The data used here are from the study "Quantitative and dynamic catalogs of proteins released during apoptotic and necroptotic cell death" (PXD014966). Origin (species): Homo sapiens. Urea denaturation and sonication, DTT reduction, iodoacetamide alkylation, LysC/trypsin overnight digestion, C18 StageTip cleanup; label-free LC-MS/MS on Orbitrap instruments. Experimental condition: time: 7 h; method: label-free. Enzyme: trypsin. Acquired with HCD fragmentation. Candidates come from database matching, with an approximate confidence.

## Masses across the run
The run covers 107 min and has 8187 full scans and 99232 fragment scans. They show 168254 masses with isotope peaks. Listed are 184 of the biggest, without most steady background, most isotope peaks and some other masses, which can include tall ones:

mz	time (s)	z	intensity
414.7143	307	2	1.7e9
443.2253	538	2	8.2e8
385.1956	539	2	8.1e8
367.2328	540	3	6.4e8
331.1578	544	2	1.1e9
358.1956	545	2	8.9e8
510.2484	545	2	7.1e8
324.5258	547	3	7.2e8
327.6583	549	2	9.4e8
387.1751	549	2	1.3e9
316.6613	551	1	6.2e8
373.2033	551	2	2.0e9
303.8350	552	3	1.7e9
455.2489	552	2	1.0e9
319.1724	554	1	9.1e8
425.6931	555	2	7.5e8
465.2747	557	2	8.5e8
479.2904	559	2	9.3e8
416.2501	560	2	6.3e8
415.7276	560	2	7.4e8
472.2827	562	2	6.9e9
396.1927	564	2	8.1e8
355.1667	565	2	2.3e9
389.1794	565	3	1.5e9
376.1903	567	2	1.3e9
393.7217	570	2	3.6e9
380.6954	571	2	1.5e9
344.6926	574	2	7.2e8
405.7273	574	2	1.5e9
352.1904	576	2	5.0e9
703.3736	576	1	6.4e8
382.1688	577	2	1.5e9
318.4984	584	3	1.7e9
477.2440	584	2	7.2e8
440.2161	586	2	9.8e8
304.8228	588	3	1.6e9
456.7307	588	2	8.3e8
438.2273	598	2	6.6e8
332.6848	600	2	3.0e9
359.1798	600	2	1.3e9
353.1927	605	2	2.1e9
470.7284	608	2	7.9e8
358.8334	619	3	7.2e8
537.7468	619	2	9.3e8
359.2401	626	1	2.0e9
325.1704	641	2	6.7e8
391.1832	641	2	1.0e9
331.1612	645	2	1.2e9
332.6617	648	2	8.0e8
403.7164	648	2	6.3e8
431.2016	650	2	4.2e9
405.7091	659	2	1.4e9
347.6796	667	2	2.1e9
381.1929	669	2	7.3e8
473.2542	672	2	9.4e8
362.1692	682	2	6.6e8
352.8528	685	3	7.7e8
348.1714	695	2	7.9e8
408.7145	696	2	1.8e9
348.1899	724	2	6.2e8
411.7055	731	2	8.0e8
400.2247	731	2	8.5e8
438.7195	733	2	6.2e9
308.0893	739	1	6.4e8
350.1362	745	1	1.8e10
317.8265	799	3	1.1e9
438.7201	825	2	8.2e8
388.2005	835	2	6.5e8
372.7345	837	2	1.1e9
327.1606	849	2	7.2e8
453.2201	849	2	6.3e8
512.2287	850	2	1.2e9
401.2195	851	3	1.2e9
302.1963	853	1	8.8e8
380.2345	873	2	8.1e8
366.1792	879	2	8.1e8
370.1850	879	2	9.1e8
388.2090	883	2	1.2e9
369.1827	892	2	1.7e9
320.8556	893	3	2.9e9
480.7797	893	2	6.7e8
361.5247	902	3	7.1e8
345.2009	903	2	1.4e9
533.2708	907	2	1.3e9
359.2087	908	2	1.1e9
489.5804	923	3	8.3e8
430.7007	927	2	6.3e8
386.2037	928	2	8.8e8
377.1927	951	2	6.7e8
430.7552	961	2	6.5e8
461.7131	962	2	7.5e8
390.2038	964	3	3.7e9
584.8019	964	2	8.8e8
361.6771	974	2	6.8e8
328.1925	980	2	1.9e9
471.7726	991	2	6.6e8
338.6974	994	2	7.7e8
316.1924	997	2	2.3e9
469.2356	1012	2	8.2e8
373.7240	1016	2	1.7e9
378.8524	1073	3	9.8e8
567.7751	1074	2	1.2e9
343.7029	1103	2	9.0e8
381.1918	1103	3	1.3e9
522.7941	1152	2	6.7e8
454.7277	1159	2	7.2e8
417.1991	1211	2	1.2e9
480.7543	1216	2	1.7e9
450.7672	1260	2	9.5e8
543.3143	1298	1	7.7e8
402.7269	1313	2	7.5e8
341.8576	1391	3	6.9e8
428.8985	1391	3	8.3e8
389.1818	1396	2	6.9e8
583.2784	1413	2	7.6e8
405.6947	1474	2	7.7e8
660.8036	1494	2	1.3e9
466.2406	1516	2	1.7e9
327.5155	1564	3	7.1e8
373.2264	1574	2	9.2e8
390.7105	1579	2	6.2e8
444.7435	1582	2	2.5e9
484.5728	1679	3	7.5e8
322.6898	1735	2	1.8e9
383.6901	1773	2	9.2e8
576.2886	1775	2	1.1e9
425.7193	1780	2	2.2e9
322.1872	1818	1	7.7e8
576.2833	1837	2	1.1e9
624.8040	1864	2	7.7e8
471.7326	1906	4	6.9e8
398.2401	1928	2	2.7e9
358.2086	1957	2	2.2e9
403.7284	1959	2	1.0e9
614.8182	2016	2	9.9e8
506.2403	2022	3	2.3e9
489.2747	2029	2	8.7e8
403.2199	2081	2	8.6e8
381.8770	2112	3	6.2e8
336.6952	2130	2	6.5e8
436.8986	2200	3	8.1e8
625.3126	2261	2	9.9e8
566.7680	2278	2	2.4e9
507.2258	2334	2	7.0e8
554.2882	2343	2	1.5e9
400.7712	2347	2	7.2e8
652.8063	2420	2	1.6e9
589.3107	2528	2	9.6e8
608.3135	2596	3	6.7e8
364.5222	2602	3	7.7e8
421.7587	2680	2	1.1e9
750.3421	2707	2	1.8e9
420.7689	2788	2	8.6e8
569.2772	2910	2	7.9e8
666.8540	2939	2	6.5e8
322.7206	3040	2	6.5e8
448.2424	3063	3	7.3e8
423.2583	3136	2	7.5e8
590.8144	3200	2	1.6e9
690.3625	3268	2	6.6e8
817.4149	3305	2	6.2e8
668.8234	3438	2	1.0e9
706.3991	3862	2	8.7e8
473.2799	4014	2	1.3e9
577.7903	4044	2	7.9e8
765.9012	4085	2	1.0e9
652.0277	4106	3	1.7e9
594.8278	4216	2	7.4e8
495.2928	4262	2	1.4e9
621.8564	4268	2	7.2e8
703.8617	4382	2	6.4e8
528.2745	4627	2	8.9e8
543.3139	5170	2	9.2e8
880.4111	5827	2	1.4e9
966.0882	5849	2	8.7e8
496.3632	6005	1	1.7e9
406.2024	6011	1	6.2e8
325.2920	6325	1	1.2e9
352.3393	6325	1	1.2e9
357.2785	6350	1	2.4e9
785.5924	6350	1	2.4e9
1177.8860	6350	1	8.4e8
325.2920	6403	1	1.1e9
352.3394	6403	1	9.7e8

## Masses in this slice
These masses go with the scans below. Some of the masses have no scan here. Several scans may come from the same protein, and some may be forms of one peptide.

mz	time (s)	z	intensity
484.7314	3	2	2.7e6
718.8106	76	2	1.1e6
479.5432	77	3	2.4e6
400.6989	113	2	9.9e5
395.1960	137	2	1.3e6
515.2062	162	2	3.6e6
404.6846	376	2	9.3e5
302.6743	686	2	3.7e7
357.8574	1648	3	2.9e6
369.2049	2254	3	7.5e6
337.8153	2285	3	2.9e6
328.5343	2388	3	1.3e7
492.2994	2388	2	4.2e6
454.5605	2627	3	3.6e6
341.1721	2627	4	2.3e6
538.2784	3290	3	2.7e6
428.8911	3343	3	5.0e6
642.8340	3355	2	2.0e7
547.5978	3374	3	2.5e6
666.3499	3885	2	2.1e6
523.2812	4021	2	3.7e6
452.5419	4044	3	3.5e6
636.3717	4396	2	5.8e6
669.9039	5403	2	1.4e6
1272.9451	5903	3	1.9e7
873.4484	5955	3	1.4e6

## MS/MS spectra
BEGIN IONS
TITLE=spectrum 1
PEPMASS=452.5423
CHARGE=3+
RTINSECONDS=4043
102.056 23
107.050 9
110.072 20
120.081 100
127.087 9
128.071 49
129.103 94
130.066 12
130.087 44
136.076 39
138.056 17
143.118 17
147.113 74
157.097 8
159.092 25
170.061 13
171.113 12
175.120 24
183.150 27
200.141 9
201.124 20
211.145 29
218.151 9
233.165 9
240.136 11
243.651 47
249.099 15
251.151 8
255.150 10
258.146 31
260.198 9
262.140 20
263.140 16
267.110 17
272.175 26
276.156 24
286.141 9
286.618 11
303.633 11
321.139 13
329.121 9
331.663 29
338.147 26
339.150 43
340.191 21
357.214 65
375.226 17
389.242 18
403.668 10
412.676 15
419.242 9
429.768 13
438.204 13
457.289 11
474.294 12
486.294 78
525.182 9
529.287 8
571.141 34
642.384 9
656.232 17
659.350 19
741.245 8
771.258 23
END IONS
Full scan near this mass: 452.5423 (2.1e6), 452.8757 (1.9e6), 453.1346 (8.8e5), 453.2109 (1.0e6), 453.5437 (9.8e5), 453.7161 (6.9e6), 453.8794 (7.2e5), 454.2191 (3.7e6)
Suggested sequence: AM(ox)LESIGVPLEK + an iron(III) ion in place of three protons (+52.911 Da) (site open) 0.90
Protein: Tyrosine--tRNA ligase, cytoplasmic (YARS1, P54577)
Labelled peaks: y1-H2O+ 129.103 | y4+ 486.294 | y1+ 147.113 | int SIGV 357.214 | y4++ 243.651 | y1-NH3+ 130.087 | y2-H2O+ 258.146 | y2+ 276.156 | immonium E 102.056 | b7+ 771.258 | int PLE 340.191 | y3+ 389.242 | y6+ 642.384

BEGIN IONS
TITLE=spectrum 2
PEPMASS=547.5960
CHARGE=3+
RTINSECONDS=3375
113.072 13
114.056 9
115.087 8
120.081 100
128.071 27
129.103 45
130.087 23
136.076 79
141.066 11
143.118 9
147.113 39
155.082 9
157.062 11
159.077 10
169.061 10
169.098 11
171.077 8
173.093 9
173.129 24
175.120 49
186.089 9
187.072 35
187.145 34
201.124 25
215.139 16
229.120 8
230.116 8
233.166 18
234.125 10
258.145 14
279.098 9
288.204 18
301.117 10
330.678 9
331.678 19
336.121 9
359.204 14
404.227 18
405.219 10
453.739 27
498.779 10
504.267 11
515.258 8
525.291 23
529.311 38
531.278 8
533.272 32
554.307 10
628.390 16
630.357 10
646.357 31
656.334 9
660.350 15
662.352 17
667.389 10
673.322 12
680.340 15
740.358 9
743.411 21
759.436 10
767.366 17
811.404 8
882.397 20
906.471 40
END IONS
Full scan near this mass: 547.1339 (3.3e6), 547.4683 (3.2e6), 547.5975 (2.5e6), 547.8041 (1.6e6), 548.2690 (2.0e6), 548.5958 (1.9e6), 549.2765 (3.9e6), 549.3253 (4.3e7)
Suggested sequence: TLQTDSIDSFETQR 0.99
Protein: Retinoblastoma-associated protein (RB1, P06400)
Labelled peaks: immonium F 120.081 | y1+ 175.120 | a2+ 187.145 | y4+ 533.272 | y7+ 882.397 | y3+ 404.227 | y6+ 767.366 | b2+ 215.139 | y5+ 680.340 | y4-H2O+ 515.258

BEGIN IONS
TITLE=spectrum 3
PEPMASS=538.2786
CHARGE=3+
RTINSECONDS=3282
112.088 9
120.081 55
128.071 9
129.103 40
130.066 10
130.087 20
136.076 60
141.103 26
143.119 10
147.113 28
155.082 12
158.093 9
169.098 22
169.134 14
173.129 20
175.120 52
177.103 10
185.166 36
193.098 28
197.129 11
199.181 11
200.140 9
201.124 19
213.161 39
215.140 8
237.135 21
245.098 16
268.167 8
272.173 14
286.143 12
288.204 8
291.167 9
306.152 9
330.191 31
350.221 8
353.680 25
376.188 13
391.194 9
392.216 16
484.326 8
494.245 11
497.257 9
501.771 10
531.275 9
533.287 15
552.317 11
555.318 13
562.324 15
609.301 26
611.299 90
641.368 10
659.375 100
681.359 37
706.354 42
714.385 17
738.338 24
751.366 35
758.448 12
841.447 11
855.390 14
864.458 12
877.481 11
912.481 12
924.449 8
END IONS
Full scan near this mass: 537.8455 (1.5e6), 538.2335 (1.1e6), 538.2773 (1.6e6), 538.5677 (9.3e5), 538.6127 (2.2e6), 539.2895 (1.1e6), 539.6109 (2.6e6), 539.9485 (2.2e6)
Suggested sequence: VHLM(ox)NPM(ox)VPGLTGSK 0.99
Protein: Tyrosine--tRNA ligase, cytoplasmic (YARS1, P54577)
Labelled peaks: y7+ 659.375 | b5+ 611.299 | y1-H2O+ 129.103 | y7++ 330.191 | y1+ 147.113 | b2+ 237.135 | y1-NH3+ 130.087 | y4+ 392.216 | y6+ 562.324 | b7+ 855.390 | y8+ 758.448 | y10++ 501.771 | y7-H2O+ 641.368 | b4+ 497.257 | b5++ 306.152 | y3+ 291.167 | b3+ 350.221 | int PGL 268.167

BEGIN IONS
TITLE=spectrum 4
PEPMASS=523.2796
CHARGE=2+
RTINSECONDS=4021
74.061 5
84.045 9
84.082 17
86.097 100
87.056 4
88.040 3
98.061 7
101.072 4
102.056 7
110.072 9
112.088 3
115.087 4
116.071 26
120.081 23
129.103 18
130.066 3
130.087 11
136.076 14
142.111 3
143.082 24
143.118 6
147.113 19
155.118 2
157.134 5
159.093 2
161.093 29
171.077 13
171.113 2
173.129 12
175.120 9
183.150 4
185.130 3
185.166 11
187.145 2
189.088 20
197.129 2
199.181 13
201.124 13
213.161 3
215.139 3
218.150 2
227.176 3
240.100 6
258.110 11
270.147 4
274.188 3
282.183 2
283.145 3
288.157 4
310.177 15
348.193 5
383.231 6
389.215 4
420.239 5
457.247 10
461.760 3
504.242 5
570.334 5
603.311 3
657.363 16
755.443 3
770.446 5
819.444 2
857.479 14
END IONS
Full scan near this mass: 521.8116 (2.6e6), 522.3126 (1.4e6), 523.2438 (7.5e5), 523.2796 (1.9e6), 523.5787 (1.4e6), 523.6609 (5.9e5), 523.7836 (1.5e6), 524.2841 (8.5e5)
Suggested sequence: STSLSLFYK 0.99
Protein: Retinoblastoma-associated protein (RB1, P06400)
Labelled peaks: immonium L/I 86.097 | a2+ 161.093 | immonium F 120.081 | b2+ 189.088 | y1+ 147.113 | y1-H2O+ 129.103 | immonium K-NH3 84.082 | y5+ 657.363 | y2+ 310.177 | y7+ 857.479 | immonium Y 136.076 | b2-H2O+ 171.077 | int SL 201.124 | int SL-CO 173.129 | y1-NH3+ 130.087 | b3-H2O+ 258.110 | y3+ 457.247 | y6+ 770.446 | y7-H2O++ 420.239 | immonium T 74.061 | int SLF 348.193 | y4+ 570.334 | int SLS 288.157 | int SLS-H2O 270.147

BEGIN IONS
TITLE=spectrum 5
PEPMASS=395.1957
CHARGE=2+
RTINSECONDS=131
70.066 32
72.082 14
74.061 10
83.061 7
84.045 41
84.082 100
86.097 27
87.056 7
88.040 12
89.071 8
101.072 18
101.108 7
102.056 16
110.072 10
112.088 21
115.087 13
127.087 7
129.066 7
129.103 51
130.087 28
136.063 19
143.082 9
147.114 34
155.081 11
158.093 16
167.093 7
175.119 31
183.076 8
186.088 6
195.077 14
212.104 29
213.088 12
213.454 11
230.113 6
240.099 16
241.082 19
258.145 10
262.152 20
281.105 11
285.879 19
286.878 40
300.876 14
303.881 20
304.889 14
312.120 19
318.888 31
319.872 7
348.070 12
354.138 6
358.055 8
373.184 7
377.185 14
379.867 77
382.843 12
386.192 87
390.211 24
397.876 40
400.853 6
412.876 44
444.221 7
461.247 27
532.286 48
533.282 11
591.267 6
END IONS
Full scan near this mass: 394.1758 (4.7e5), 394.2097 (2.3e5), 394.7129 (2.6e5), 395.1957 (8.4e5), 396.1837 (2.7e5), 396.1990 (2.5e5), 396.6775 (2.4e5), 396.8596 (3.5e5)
Suggested sequence: QEAAQSR 0.99
Protein: PAT complex subunit CCDC47 (CCDC47, Q96A33)
Labelled peaks: parent-H2O++ 386.192 | y5+ 532.286 | immonium E-H2O 84.045 | y1+ 175.119 | y4+ 461.247 | y3+ 390.211 | immonium R-NH3 112.088 | y2+ 262.152 | b2-NH3+ 241.082 | b3-NH3+ 312.120 | a1+ 101.072 | b2-H2O+ 240.099 | immonium E 102.056 | y1-NH3+ 158.093 | y3-NH3+ 373.184 | y4-NH3+ 444.221 | a2+ 230.113

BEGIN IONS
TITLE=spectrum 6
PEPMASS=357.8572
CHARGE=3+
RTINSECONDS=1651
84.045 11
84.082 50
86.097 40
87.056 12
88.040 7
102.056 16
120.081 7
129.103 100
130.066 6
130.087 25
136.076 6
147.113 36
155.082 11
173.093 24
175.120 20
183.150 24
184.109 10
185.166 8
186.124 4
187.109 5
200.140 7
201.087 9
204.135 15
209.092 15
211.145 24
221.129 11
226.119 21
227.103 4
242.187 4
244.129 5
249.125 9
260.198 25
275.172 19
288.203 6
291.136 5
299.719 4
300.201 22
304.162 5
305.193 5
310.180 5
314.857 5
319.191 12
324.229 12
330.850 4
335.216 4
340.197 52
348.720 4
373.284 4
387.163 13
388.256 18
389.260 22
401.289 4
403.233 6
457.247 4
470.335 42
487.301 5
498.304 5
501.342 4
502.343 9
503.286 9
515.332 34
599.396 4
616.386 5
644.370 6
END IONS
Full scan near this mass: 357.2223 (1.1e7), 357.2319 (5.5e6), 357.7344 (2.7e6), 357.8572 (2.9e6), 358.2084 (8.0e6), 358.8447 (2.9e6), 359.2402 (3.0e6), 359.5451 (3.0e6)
Suggested sequence: KPEWQVER 0.90
Protein: Probable ATP-dependent RNA helicase DDX10 (DDX10, Q13206)
Labelled peaks: immonium K-NH3 84.082 | y1+ 175.120 | immonium E 102.056 | immonium E-H2O 84.045 | y3+ 403.233 | y2+ 304.162

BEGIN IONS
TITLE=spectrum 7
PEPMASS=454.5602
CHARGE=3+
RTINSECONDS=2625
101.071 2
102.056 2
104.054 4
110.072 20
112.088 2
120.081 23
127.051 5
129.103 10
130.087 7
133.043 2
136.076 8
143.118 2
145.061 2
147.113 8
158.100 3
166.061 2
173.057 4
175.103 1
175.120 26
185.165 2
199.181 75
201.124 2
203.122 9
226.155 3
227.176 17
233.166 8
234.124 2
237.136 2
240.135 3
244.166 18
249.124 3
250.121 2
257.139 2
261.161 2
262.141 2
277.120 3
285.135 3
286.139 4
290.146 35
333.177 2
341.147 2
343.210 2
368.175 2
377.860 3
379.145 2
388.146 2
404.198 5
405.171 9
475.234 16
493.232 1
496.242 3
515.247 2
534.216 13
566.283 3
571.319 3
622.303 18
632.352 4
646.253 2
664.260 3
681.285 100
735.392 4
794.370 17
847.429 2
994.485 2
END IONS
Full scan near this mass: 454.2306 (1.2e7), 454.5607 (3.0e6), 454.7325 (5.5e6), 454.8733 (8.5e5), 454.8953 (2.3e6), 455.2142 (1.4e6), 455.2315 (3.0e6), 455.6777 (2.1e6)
Suggested sequence: MVHFLTHYADK 0.99
Protein: PAT complex subunit CCDC47 (CCDC47, Q96A33)
Labelled peaks: immonium F 120.081 | immonium H 110.072 | y1-H2O+ 129.103 | a2+ 203.122 | immonium Y 136.076 | y1+ 147.113 | y1-NH3+ 130.087 | immonium M 104.054 | y9+++ 377.860 | y4+ 496.242 | b4-H2O++ 249.124 | y9++ 566.283 | y2+ 262.141 | y7+ 847.429 | b3+ 368.175 | b4+ 515.247 | y3+ 333.177

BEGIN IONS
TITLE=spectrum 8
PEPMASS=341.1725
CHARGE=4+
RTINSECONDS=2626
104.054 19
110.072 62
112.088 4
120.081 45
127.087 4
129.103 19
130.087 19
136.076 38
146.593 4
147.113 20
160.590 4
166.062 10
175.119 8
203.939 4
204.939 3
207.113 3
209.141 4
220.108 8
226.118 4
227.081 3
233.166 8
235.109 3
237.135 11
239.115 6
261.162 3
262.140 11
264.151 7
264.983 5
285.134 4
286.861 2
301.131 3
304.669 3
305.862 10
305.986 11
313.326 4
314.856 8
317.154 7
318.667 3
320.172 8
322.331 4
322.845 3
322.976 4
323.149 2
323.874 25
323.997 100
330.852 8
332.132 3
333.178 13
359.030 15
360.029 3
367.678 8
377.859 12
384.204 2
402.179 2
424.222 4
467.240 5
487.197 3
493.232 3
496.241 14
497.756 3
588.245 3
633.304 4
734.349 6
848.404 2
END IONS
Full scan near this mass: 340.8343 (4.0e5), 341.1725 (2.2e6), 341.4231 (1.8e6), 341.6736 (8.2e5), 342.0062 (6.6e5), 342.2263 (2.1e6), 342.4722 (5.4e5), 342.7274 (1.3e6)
Same neutral mass as scan 7, at another charge and at about the same time. Shared peaks include that scan's y1+, y2+, y3+, y4+ and y9+++.
Suggested sequence: MVHFLTHYADK 0.99
Protein: PAT complex subunit CCDC47 (CCDC47, Q96A33)
Labelled peaks: immonium H 110.072 | immonium F 120.081 | immonium Y 136.076 | y1+ 147.113 | immonium M 104.054 | y1-H2O+ 129.103 | y1-NH3+ 130.087 | y4+ 496.241 | y3+ 333.178 | y9+++ 377.859 | y2+ 262.140 | int VH 237.135 | y6++ 367.678 | int FL-CO 233.166 | y5++ 317.154 | y6+ 734.349 | int TH 239.115 | y5+ 633.304 | int HF 285.134 | y7++ 424.222 | int VH-CO 209.141 | int HY 301.131 | int HYAD 487.197 | y8++ 497.756 | int FL 261.162 | int YA-CO 207.113 | int YA 235.109 | int THY 402.179 | int VHF 384.204

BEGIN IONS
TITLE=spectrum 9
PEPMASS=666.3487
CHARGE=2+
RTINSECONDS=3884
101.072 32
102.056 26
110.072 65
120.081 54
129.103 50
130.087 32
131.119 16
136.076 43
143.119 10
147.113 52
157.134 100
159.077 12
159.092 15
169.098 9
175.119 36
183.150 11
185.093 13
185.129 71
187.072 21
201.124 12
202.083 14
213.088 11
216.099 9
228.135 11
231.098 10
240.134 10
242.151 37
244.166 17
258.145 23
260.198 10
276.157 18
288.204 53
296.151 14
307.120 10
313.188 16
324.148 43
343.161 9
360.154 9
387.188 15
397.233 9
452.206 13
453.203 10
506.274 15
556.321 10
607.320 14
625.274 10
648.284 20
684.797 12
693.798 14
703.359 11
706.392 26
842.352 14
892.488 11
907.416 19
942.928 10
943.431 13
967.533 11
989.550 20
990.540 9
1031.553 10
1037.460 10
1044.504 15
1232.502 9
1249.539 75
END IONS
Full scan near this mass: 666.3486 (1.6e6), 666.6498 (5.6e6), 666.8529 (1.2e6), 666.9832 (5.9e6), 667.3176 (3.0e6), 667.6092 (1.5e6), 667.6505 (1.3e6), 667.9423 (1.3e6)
Suggested sequence: LNDPSVVTPFSR 0.90
Protein: Ankyrin repeat domain-containing protein 27 (ANKRD27, Q96NW4)
Labelled peaks: immonium F 120.081 | y1+ 175.119 | y6+ 706.392 | y9+ 989.550 | y4+ 506.274 | y5+ 607.320 | b2+ 228.135 | y8+ 892.488 | b3+ 343.161

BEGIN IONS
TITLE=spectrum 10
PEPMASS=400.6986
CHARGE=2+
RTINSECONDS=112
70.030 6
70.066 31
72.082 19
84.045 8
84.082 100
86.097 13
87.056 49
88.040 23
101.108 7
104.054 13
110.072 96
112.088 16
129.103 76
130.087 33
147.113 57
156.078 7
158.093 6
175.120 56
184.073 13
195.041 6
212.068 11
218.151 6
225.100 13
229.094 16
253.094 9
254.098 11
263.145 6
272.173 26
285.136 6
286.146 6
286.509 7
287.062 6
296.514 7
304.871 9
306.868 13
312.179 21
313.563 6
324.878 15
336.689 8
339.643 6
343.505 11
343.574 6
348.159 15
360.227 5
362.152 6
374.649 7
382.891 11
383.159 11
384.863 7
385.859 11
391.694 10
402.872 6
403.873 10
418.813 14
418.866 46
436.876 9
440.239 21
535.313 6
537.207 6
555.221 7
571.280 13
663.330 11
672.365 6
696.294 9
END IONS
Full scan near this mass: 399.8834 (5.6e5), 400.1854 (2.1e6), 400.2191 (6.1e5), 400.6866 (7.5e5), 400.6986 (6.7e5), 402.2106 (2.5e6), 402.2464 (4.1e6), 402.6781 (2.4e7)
Suggested sequence: HSSEGGVK 0.98
Protein: Protein THEMIS2 (THEMIS2, Q5TEJ8)
Labelled peaks: immonium K-NH3 84.082 | immonium H 110.072 | y1-H2O+ 129.103 | y1+ 147.113 | y1-NH3+ 130.087 | immonium V 72.082 | b2+ 225.100 | y7+ 663.330 | parent-H2O++ 391.694 | immonium E-H2O 84.045 | immonium K 101.108 | b6+ 555.221 | b6-H2O+ 537.207 | y4+ 360.227

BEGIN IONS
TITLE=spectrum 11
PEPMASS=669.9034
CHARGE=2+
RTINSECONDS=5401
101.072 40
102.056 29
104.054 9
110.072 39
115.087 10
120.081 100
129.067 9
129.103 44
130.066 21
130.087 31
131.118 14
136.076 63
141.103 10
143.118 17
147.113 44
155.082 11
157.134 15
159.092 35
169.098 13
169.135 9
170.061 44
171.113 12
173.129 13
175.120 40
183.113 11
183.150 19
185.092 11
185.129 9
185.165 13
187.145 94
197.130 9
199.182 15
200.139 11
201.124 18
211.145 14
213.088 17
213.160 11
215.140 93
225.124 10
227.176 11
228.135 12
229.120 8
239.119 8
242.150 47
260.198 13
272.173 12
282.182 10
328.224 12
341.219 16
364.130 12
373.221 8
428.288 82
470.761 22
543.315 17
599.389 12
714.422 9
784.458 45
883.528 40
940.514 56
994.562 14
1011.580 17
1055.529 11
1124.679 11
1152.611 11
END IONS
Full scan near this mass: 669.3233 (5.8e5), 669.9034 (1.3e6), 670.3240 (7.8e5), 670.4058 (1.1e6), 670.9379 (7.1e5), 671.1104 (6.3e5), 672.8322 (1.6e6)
Suggested sequence: TLLQVLQDPALK 0.99
Protein: Protein THEMIS2 (THEMIS2, Q5TEJ8)
Labelled peaks: a2+ 187.145 | b2+ 215.140 | y4+ 428.288 | y7+ 784.458 | y1+ 147.113 | y1-H2O+ 129.103 | y8+ 883.528 | immonium Q 101.072 | y1-NH3+ 130.087 | y9+ 1011.580 | y5+ 543.315 | int LQV 341.219 | y9-NH3+ 994.562 | y2+ 260.198 | b3+ 328.224 | y10+ 1124.679 | int PAL 282.182 | b2-H2O+ 197.130

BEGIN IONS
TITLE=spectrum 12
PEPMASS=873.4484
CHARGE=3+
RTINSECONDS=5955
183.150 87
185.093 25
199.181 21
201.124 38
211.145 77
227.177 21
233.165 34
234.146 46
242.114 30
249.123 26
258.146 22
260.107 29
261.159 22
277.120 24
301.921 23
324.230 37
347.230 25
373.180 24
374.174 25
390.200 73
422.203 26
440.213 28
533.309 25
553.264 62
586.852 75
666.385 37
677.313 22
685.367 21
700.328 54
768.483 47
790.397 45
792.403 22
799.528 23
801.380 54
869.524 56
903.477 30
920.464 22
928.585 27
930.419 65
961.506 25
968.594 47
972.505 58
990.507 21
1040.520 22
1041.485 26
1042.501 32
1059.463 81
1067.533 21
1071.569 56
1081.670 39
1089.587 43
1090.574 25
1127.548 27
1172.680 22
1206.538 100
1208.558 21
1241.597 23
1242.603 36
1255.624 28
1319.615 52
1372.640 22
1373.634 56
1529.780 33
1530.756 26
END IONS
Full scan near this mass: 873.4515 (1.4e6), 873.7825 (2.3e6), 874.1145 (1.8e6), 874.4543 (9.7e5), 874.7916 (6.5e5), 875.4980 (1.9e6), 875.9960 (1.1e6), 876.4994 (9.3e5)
Suggested sequence: LGAGFAC(cam)LLSVPILFEETFYNEK 0.99
Protein: Ankyrin repeat domain-containing protein 27 (ANKRD27, Q96NW4)
Labelled peaks: y9+ 1206.538 | y8+ 1059.463 | y3+ 390.200 | y7+ 930.419 | y4+ 553.264 | b10-H2O+ 972.505 | b11-H2O+ 1071.569 | y6+ 801.380 | y5+ 700.328 | y10+ 1319.615 | b8+ 790.397 | b11+ 1089.587 | int PIL 324.230 | y12+ 1529.780 | b9+ 903.477 | y2-H2O+ 258.146 | b7+ 677.313 | b10+ 990.507

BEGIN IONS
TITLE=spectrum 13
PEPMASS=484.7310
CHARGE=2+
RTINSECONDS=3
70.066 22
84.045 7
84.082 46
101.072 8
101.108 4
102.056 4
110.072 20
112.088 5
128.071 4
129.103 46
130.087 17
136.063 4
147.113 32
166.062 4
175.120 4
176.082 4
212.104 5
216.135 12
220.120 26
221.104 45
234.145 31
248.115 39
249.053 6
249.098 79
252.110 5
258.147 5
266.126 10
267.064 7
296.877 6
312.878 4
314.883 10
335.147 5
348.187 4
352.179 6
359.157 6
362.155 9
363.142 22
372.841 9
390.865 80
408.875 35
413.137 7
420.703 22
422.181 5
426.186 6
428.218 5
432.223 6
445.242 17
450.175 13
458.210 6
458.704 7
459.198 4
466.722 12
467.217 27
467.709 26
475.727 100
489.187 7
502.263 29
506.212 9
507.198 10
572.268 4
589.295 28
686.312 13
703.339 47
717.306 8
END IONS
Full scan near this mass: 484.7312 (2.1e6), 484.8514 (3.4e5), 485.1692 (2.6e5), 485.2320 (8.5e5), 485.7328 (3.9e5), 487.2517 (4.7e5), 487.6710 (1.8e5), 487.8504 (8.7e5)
Suggested sequence: QHNSGPNSK 0.99
Protein: Succinate--CoA ligase [ADP/GDP-forming] subunit alpha, mitochondrial (SUCLG1, P53597)
Labelled peaks: parent-H2O++ 475.727 | b2-NH3+ 249.098 | y7+ 703.339 | y1-H2O+ 129.103 | immonium K-NH3 84.082 | b2-H2O+ 248.115 | y1+ 147.113 | y2+ 234.145 | y5+ 502.263 | y6+ 589.295 | y8++ 420.703 | immonium P 70.066 | b3-NH3+ 363.142 | immonium H 110.072 | y1-NH3+ 130.087 | y4+ 445.242 | b4-NH3+ 450.175 | y7-NH3+ 686.312 | y2-H2O+ 216.135 | b2+ 266.126 | b5-NH3+ 507.198 | b5-H2O+ 506.212 | b3-H2O+ 362.155 | b7-H2O+ 717.306 | a1+ 101.072 | immonium Q-NH3 84.045 | b7-H2O++ 359.157 | y4-NH3+ 428.218 | int PN 212.104 | int HN 252.110 | y3+ 348.187 | immonium K 101.108 | y6-NH3+ 572.268

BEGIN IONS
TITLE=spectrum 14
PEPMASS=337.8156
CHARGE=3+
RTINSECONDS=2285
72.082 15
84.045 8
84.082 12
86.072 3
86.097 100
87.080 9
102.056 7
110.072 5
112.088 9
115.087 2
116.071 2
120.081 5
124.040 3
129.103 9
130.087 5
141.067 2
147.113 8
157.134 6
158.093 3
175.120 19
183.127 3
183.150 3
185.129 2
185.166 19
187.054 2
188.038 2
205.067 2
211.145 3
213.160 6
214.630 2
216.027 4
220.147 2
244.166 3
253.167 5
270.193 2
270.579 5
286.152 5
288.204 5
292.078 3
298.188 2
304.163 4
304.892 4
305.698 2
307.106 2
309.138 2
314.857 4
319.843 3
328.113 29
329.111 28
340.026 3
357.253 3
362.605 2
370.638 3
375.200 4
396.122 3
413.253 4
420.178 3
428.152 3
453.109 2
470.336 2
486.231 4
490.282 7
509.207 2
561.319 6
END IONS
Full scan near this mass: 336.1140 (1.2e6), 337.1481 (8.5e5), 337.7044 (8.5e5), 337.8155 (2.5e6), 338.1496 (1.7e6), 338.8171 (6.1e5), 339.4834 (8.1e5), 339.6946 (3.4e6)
Suggested sequence: none found

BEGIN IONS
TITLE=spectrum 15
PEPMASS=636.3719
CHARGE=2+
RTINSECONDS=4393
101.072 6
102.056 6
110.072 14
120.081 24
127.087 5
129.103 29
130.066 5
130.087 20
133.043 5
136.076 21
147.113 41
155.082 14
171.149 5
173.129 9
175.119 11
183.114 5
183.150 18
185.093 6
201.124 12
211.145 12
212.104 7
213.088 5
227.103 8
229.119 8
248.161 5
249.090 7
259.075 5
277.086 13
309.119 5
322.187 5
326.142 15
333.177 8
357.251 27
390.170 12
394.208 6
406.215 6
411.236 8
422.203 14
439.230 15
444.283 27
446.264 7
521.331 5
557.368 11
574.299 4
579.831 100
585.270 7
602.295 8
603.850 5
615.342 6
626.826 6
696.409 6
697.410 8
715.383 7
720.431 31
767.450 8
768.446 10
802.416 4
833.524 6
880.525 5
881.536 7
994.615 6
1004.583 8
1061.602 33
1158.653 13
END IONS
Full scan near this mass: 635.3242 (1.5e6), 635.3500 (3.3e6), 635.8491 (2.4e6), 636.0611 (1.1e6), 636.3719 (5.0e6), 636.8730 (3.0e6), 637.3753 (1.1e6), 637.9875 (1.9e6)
Suggested sequence: IPGGNIYISPLK 0.99
Protein: Retinoblastoma-associated protein (RB1, P06400)
Labelled peaks: y11++ 579.831 | y1+ 147.113 | y10+ 1061.602 | y6+ 720.431 | y1-H2O+ 129.103 | y4+ 444.283 | y3+ 357.251 | immonium Y 136.076 | y1-NH3+ 130.087 | a2+ 183.150 | b5+ 439.230 | int PG 155.082 | b5-NH3+ 422.203 | y11+ 1158.653 | int IS 201.124 | b2+ 211.145 | y5+ 557.368 | int IS-CO 173.129 | a5+ 411.236 | y9+ 1004.583 | int PGGNIY 602.295 | int PGG 212.104 | b7+ 715.383 | int SP 185.093 | int IS-H2O 183.114 | int PG-CO 127.087
Likely also present: M(ox)ELLAHLLGEK [z=2] - b2+ 277.086 | y3+ 333.177 | b3+ 390.170 | y4+ 446.264 | y6+ 696.409 | y8+ 880.525

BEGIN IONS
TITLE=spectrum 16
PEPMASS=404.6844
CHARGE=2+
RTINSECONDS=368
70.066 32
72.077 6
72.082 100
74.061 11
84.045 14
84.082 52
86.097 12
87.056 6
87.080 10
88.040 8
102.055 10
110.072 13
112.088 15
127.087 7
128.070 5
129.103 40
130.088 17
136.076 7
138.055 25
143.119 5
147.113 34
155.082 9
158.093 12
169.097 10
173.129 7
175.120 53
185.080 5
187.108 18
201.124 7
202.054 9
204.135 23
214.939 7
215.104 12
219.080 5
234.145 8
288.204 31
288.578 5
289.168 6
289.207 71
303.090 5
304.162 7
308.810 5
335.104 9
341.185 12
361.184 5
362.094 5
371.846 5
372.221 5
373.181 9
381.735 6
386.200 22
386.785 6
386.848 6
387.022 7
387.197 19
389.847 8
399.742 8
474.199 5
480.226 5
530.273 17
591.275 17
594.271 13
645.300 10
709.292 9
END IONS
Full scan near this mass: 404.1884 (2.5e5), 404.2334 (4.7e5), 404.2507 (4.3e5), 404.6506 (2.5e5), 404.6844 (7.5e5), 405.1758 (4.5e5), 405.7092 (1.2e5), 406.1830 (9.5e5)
Suggested sequence: VDNAM(ox)SR 0.98
Protein: Retinoblastoma-associated protein (RB1, P06400)
Labelled peaks: immonium V 72.082 | y1+ 175.120 | a2+ 187.108 | y5-CH4SO+ 530.273 | immonium R-NH3 112.088 | y5+ 594.271 | b2+ 215.104 | y1-NH3+ 158.093 | y6-CH4SO+ 645.300 | y6+ 709.292 | immonium D 88.040 | immonium N 87.056 | y4+ 480.226

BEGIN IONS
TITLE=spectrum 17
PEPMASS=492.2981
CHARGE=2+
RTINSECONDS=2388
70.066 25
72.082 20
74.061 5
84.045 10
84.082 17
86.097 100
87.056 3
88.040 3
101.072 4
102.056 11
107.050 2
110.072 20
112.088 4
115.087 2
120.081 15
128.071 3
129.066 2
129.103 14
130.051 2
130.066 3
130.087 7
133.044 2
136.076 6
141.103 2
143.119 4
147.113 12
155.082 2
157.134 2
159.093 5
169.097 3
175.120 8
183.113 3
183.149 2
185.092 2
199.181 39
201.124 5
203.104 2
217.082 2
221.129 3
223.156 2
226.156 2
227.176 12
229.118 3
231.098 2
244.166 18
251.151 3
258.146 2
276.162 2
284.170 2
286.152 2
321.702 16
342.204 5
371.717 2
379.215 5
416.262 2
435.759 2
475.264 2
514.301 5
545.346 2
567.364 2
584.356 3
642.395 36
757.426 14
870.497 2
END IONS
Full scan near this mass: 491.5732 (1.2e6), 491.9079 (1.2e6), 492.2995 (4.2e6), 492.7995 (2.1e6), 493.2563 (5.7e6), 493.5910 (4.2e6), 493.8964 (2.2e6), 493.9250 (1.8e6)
Suggested sequence: LLDPIREK 0.98
Protein: Tyrosine--tRNA ligase, cytoplasmic (YARS1, P54577)
Labelled peaks: immonium L/I 86.097 | a2+ 199.181 | y5+ 642.395 | immonium P 70.066 | immonium K-NH3 84.082 | y5++ 321.702 | y1-H2O+ 129.103 | y6+ 757.426 | y1+ 147.113 | b2+ 227.176 | immonium E 102.056 | immonium E-H2O 84.045 | y1-NH3+ 130.087 | b3+ 342.204 | y6++ 379.215 | int LD-CO 201.124 | immonium R-NH3 112.088 | immonium D 88.040 | int LD 229.118 | y2-H2O+ 258.146 | y7++ 435.759 | int RE 286.152 | y4+ 545.346

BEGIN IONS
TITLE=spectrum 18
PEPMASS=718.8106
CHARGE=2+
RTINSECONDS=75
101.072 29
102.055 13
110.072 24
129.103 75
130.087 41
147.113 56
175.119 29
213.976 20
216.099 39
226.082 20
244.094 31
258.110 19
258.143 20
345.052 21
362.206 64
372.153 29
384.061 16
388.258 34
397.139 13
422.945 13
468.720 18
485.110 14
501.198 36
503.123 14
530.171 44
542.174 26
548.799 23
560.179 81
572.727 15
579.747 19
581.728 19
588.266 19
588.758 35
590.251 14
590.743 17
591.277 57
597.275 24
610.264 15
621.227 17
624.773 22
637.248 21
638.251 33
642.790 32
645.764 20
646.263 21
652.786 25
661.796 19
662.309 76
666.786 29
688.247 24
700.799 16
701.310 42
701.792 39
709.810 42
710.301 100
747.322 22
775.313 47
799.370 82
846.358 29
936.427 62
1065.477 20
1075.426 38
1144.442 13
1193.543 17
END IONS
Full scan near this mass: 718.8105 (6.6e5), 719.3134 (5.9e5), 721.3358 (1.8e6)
Suggested sequence: NEQEHHAGGDSQK 0.99
Protein: N-acetylgalactosaminyltransferase 7 (GALNT7, Q86SF2)
Labelled peaks: parent-NH3++ 710.301 | y8+ 799.370 | y7+ 662.309 | y1-H2O+ 129.103 | y3+ 362.206 | y9+ 936.427 | y6+ 591.277 | y1+ 147.113 | b6+ 775.313 | parent-H2O++ 709.810 | y1-NH3+ 130.087 | a2+ 216.099 | b10+ 1075.426 | b4+ 501.198 | y11-NH3++ 588.758 | b5+ 638.251 | b2+ 244.094 | b7+ 846.358 | b3+ 372.153 | immonium Q 101.072 | y12-H2O++ 652.786 | immonium H 110.072 | y11++ 597.275 | a6+ 747.322 | b12-NH3++ 637.248 | b12++ isotope 646.263 | y2-NH3+ 258.143 | b2-H2O+ 226.082 | b12++ 645.764 | y10+ 1065.477 | b11++ 581.728 | int EQ 258.110 | y11-H2O++ 588.266 | y12++ 661.796 | y9++ 468.720 | b5-NH3+ 621.227 | y11+ 1193.543 | a5+ 610.264 | b11-H2O++ 572.727 | b11-H2O+ 1144.442 | immonium E 102.055

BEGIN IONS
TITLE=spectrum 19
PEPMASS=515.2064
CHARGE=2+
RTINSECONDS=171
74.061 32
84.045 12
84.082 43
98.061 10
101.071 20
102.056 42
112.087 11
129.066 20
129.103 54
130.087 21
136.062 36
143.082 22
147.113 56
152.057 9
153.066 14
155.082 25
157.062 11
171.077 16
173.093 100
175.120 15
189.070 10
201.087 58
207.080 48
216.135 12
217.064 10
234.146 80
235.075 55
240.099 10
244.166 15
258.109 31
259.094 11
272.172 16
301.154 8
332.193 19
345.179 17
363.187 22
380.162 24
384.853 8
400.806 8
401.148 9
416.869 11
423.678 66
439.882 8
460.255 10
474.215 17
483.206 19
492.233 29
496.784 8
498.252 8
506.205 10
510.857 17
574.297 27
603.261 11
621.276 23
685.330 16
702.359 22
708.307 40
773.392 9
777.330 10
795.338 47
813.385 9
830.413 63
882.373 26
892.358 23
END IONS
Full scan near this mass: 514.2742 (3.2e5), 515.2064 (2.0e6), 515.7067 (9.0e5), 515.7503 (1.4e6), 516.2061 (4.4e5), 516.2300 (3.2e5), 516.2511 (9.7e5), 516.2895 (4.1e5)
Suggested sequence: M(ox)SSSEEESK 0.99
Protein: Tyrosine--tRNA ligase, cytoplasmic (YARS1, P54577)
Labelled peaks: y2+ 234.146 | y1+ 147.113 | b2+ 235.075 | y1-H2O+ 129.103 | a2+ 207.080 | y7+ 795.338 | immonium K-NH3 84.082 | immonium E 102.056 | y6+ 708.307 | y4+ 492.233 | y8+ 882.373 | y5+ 621.276 | y3+ 363.187 | y1-NH3+ 130.087 | parent-CH4SO++ 483.206 | y3-H2O+ 345.179 | b2-CH4SO+ 171.077 | immonium E-H2O 84.045 | y2-H2O+ 216.135 | y5-H2O+ 603.261 | parent-H2O++ 506.205 | y7-H2O+ 777.330 | b2-H2O+ 217.064
Likely also present: AEGAQNQGQK [z=2] - b2+ 201.087 | b3+ 258.109 | y3+ 332.193 | y4+ 460.255 | y5+ 574.297 | y6+ 702.359 | y7+ 773.392 | y8+ 830.413

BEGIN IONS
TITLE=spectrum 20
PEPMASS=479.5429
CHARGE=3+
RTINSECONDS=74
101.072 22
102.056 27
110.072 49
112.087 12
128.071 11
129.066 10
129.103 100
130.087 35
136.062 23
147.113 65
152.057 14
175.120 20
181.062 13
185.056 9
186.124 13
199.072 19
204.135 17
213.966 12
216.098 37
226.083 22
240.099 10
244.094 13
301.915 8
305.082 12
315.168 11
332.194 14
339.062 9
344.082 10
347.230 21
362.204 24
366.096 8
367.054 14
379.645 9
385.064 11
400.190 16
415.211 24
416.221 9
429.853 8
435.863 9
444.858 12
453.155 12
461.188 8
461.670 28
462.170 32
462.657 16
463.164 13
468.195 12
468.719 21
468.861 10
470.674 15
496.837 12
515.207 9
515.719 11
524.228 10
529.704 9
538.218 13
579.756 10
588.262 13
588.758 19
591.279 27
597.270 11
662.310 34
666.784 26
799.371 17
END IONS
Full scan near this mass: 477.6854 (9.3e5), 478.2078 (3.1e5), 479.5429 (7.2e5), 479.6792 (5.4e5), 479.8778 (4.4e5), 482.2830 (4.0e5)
Same neutral mass as scan 18, in a different charge state and at about the same time. The peaks in common include scan 18's b2+, y1+, y3+, y6+, y7+, y8+, y9++ and y11++.
Suggested sequence: NEQEHHAGGDSQK 0.99
Protein: N-acetylgalactosaminyltransferase 7 (GALNT7, Q86SF2)
Labelled peaks: y1-H2O+ 129.103 | y1+ 147.113 | immonium H 110.072 | a2+ 216.098 | y1-NH3+ 130.087 | y7+ 662.310 | immonium E 102.056 | y6+ 591.279 | y3+ 362.204 | immonium Q 101.072 | b2-H2O+ 226.083 | y9++ 468.719 | y11-NH3++ 588.758 | y8+ 799.371 | y8++ 400.190 | y11-H2O++ 588.262 | b10++ 538.218 | b2+ 244.094 | y11++ 597.270 | b10-NH3++ 529.704 | b6-NH3++ 379.645

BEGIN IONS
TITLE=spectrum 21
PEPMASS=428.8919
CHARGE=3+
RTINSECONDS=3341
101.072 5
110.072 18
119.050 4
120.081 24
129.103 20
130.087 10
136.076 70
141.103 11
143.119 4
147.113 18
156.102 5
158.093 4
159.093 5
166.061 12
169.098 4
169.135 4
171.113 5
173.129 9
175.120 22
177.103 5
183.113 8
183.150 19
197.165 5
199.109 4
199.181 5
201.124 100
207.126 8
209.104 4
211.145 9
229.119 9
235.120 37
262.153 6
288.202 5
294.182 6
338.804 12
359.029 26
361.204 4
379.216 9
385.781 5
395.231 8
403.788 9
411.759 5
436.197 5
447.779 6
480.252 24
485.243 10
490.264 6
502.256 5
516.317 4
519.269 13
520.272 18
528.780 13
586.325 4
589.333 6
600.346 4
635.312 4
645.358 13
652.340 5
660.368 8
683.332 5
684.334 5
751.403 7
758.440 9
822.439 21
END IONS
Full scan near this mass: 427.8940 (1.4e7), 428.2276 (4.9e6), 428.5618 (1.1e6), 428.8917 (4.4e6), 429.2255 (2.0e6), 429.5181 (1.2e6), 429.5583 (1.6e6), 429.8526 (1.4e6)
Suggested sequence: DLPHAVQETFK 0.99
Protein: Retinoblastoma-associated protein (RB1, P06400)
Labelled peaks: a2+ 201.124 | immonium F 120.081 | y8++ 480.252 | y7+ 822.439 | y1-H2O+ 129.103 | y1+ 147.113 | immonium H 110.072 | y9-NH3++ 520.272 | y9++ 528.780 | y1-NH3+ 130.087 | b2+ 229.119 | y3+ 395.231 | y6+ 751.403 | y2+ 294.182 | y5+ 652.340 | immonium Q 101.072 | y5-NH3+ 635.312

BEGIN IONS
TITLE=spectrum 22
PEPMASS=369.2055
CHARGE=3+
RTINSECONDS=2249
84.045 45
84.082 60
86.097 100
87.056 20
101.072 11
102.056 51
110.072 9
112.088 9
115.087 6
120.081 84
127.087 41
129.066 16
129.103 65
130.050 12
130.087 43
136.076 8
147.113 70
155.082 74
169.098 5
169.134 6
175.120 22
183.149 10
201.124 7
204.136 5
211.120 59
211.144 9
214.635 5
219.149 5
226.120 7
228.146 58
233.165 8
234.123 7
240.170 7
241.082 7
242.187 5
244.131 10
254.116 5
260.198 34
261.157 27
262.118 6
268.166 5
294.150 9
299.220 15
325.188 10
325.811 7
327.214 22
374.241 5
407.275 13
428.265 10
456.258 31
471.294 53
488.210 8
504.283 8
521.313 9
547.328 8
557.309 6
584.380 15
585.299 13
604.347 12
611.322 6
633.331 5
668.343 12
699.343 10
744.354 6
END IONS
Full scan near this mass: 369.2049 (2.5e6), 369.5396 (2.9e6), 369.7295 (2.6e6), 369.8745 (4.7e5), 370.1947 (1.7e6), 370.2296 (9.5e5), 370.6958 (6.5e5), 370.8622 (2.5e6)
Suggested sequence: ARVEENFLK 0.99
Protein: PAT complex subunit CCDC47 (CCDC47, Q96A33)
Labelled peaks: immonium L/I 86.097 | immonium F 120.081 | y1+ 147.113 | y1-H2O+ 129.103 | immonium K-NH3 84.082 | b2-NH3+ 211.120 | b2+ 228.146 | immonium E 102.056 | immonium E-H2O 84.045 | y1-NH3+ 130.087 | y2+ 260.198 | b4+ 456.258 | y4++ 261.157 | b3+ 327.214 | immonium N 87.056 | a3+ 299.220 | b5+ 585.299 | b6+ 699.343 | a4+ 428.265 | immonium R-NH3 112.088 | y4+ 521.313 | y4-NH3+ 504.283 | int NF-CO 234.123 | int NF 262.118 | a5+ 557.309 | y3++ 204.136 | y5-NH3+ 633.331 | y2-H2O+ 242.187

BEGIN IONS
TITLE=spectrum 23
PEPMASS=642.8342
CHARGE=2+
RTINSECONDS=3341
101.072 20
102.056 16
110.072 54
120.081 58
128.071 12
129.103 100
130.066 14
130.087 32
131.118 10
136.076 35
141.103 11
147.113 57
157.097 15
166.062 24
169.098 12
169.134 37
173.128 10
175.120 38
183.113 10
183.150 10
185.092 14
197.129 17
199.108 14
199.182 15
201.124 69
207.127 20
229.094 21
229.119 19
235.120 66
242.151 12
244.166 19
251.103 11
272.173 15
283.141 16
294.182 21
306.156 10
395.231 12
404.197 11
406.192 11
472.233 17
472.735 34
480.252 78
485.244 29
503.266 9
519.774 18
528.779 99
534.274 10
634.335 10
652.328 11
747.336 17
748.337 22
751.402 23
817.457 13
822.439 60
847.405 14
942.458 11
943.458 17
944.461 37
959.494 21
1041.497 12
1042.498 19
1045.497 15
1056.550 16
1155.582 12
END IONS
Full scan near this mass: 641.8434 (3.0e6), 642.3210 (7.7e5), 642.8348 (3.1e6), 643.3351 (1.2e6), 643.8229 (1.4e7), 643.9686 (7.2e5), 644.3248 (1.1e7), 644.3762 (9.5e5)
Same neutral mass as scan 21, in a different charge state and at about the same time. Shared peaks include that scan's y1+, y2+, y3+, y5+, y6+, y7+, y8++ and y9++.
Suggested sequence: DLPHAVQETFK 0.99
Protein: Retinoblastoma-associated protein (RB1, P06400)
Labelled peaks: y1-H2O+ 129.103 | y9++ 528.779 | y8++ 480.252 | a2+ 201.124 | int PH 235.120 | y7+ 822.439 | immonium F 120.081 | y1+ 147.113 | immonium H 110.072 | y1-NH3+ 130.087 | y6+ 751.402 | y8+ 959.494 | y2+ 294.182 | immonium Q 101.072 | int PH-CO 207.127 | b2+ 229.119 | y9-H2O++ 519.774 | immonium E 102.056 | y9+ 1056.550 | y3+ 395.231 | y5+ 652.328 | b5+ 534.274 | int PHA 306.156

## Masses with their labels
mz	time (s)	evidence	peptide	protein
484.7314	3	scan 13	QHNSGPNSK	SUCLG1
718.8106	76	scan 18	NEQEHHAGGDSQK	GALNT7
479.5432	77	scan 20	NEQEHHAGGDSQK	GALNT7
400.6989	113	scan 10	HSSEGGVK	THEMIS2
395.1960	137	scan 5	QEAAQSR	CCDC47
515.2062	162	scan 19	M(ox)SSSEEESK	YARS1
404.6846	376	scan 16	VDNAM(ox)SR	RB1
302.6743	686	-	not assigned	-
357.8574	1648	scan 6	KPEWQVER	DDX10
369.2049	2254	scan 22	ARVEENFLK	CCDC47
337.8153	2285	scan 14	not assigned	-
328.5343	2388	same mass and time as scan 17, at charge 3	LLDPIREK	YARS1
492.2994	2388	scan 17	LLDPIREK	YARS1
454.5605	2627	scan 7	MVHFLTHYADK	CCDC47
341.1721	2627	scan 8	MVHFLTHYADK	CCDC47
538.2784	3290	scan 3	VHLM(ox)NPM(ox)VPGLTGSK	YARS1
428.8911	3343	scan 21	DLPHAVQETFK	RB1
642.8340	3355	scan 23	DLPHAVQETFK	RB1
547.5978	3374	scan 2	TLQTDSIDSFETQR	RB1
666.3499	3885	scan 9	LNDPSVVTPFSR	ANKRD27
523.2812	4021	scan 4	STSLSLFYK	RB1
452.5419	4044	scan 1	AM(ox)LESIGVPLEK with an iron(III) ion in place of three protons (+52.911 Da); the site is not settled	YARS1
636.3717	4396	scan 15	IPGGNIYISPLK	RB1
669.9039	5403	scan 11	TLLQVLQDPALK	THEMIS2
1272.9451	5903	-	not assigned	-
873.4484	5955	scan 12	LGAGFAC(cam)LLSVPILFEETFYNEK	ANKRD27

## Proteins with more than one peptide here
- Scans 1, 3, 17 and 19: 4 peptides of Tyrosine--tRNA ligase, cytoplasmic (YARS1, P54577). These scans cover residues 103-114, 208-231 and 320-327 of its 528 residues.
- Scans 2, 4, 15, 16, 21 and 23: 5 peptides of Retinoblastoma-associated protein (RB1, P06400). These scans cover residues 144-150, 342-355, 644-652, 730-740 and 799-810 of its 928 residues.
- Scans 5, 7, 8 and 22: 3 peptides of PAT complex subunit CCDC47 (CCDC47, Q96A33). These scans cover residues 317-327, 411-419 and 426-432 of its 483 residues.
- Scans 9 and 12: 2 peptides of Ankyrin repeat domain-containing protein 27 (ANKRD27, Q96NW4). These scans cover residues 82-104 and 448-459 of its 1050 residues.
- Scans 10 and 11: 2 peptides of Protein THEMIS2 (THEMIS2, Q5TEJ8). These scans cover residues 177-188 and 566-573 of its 643 residues.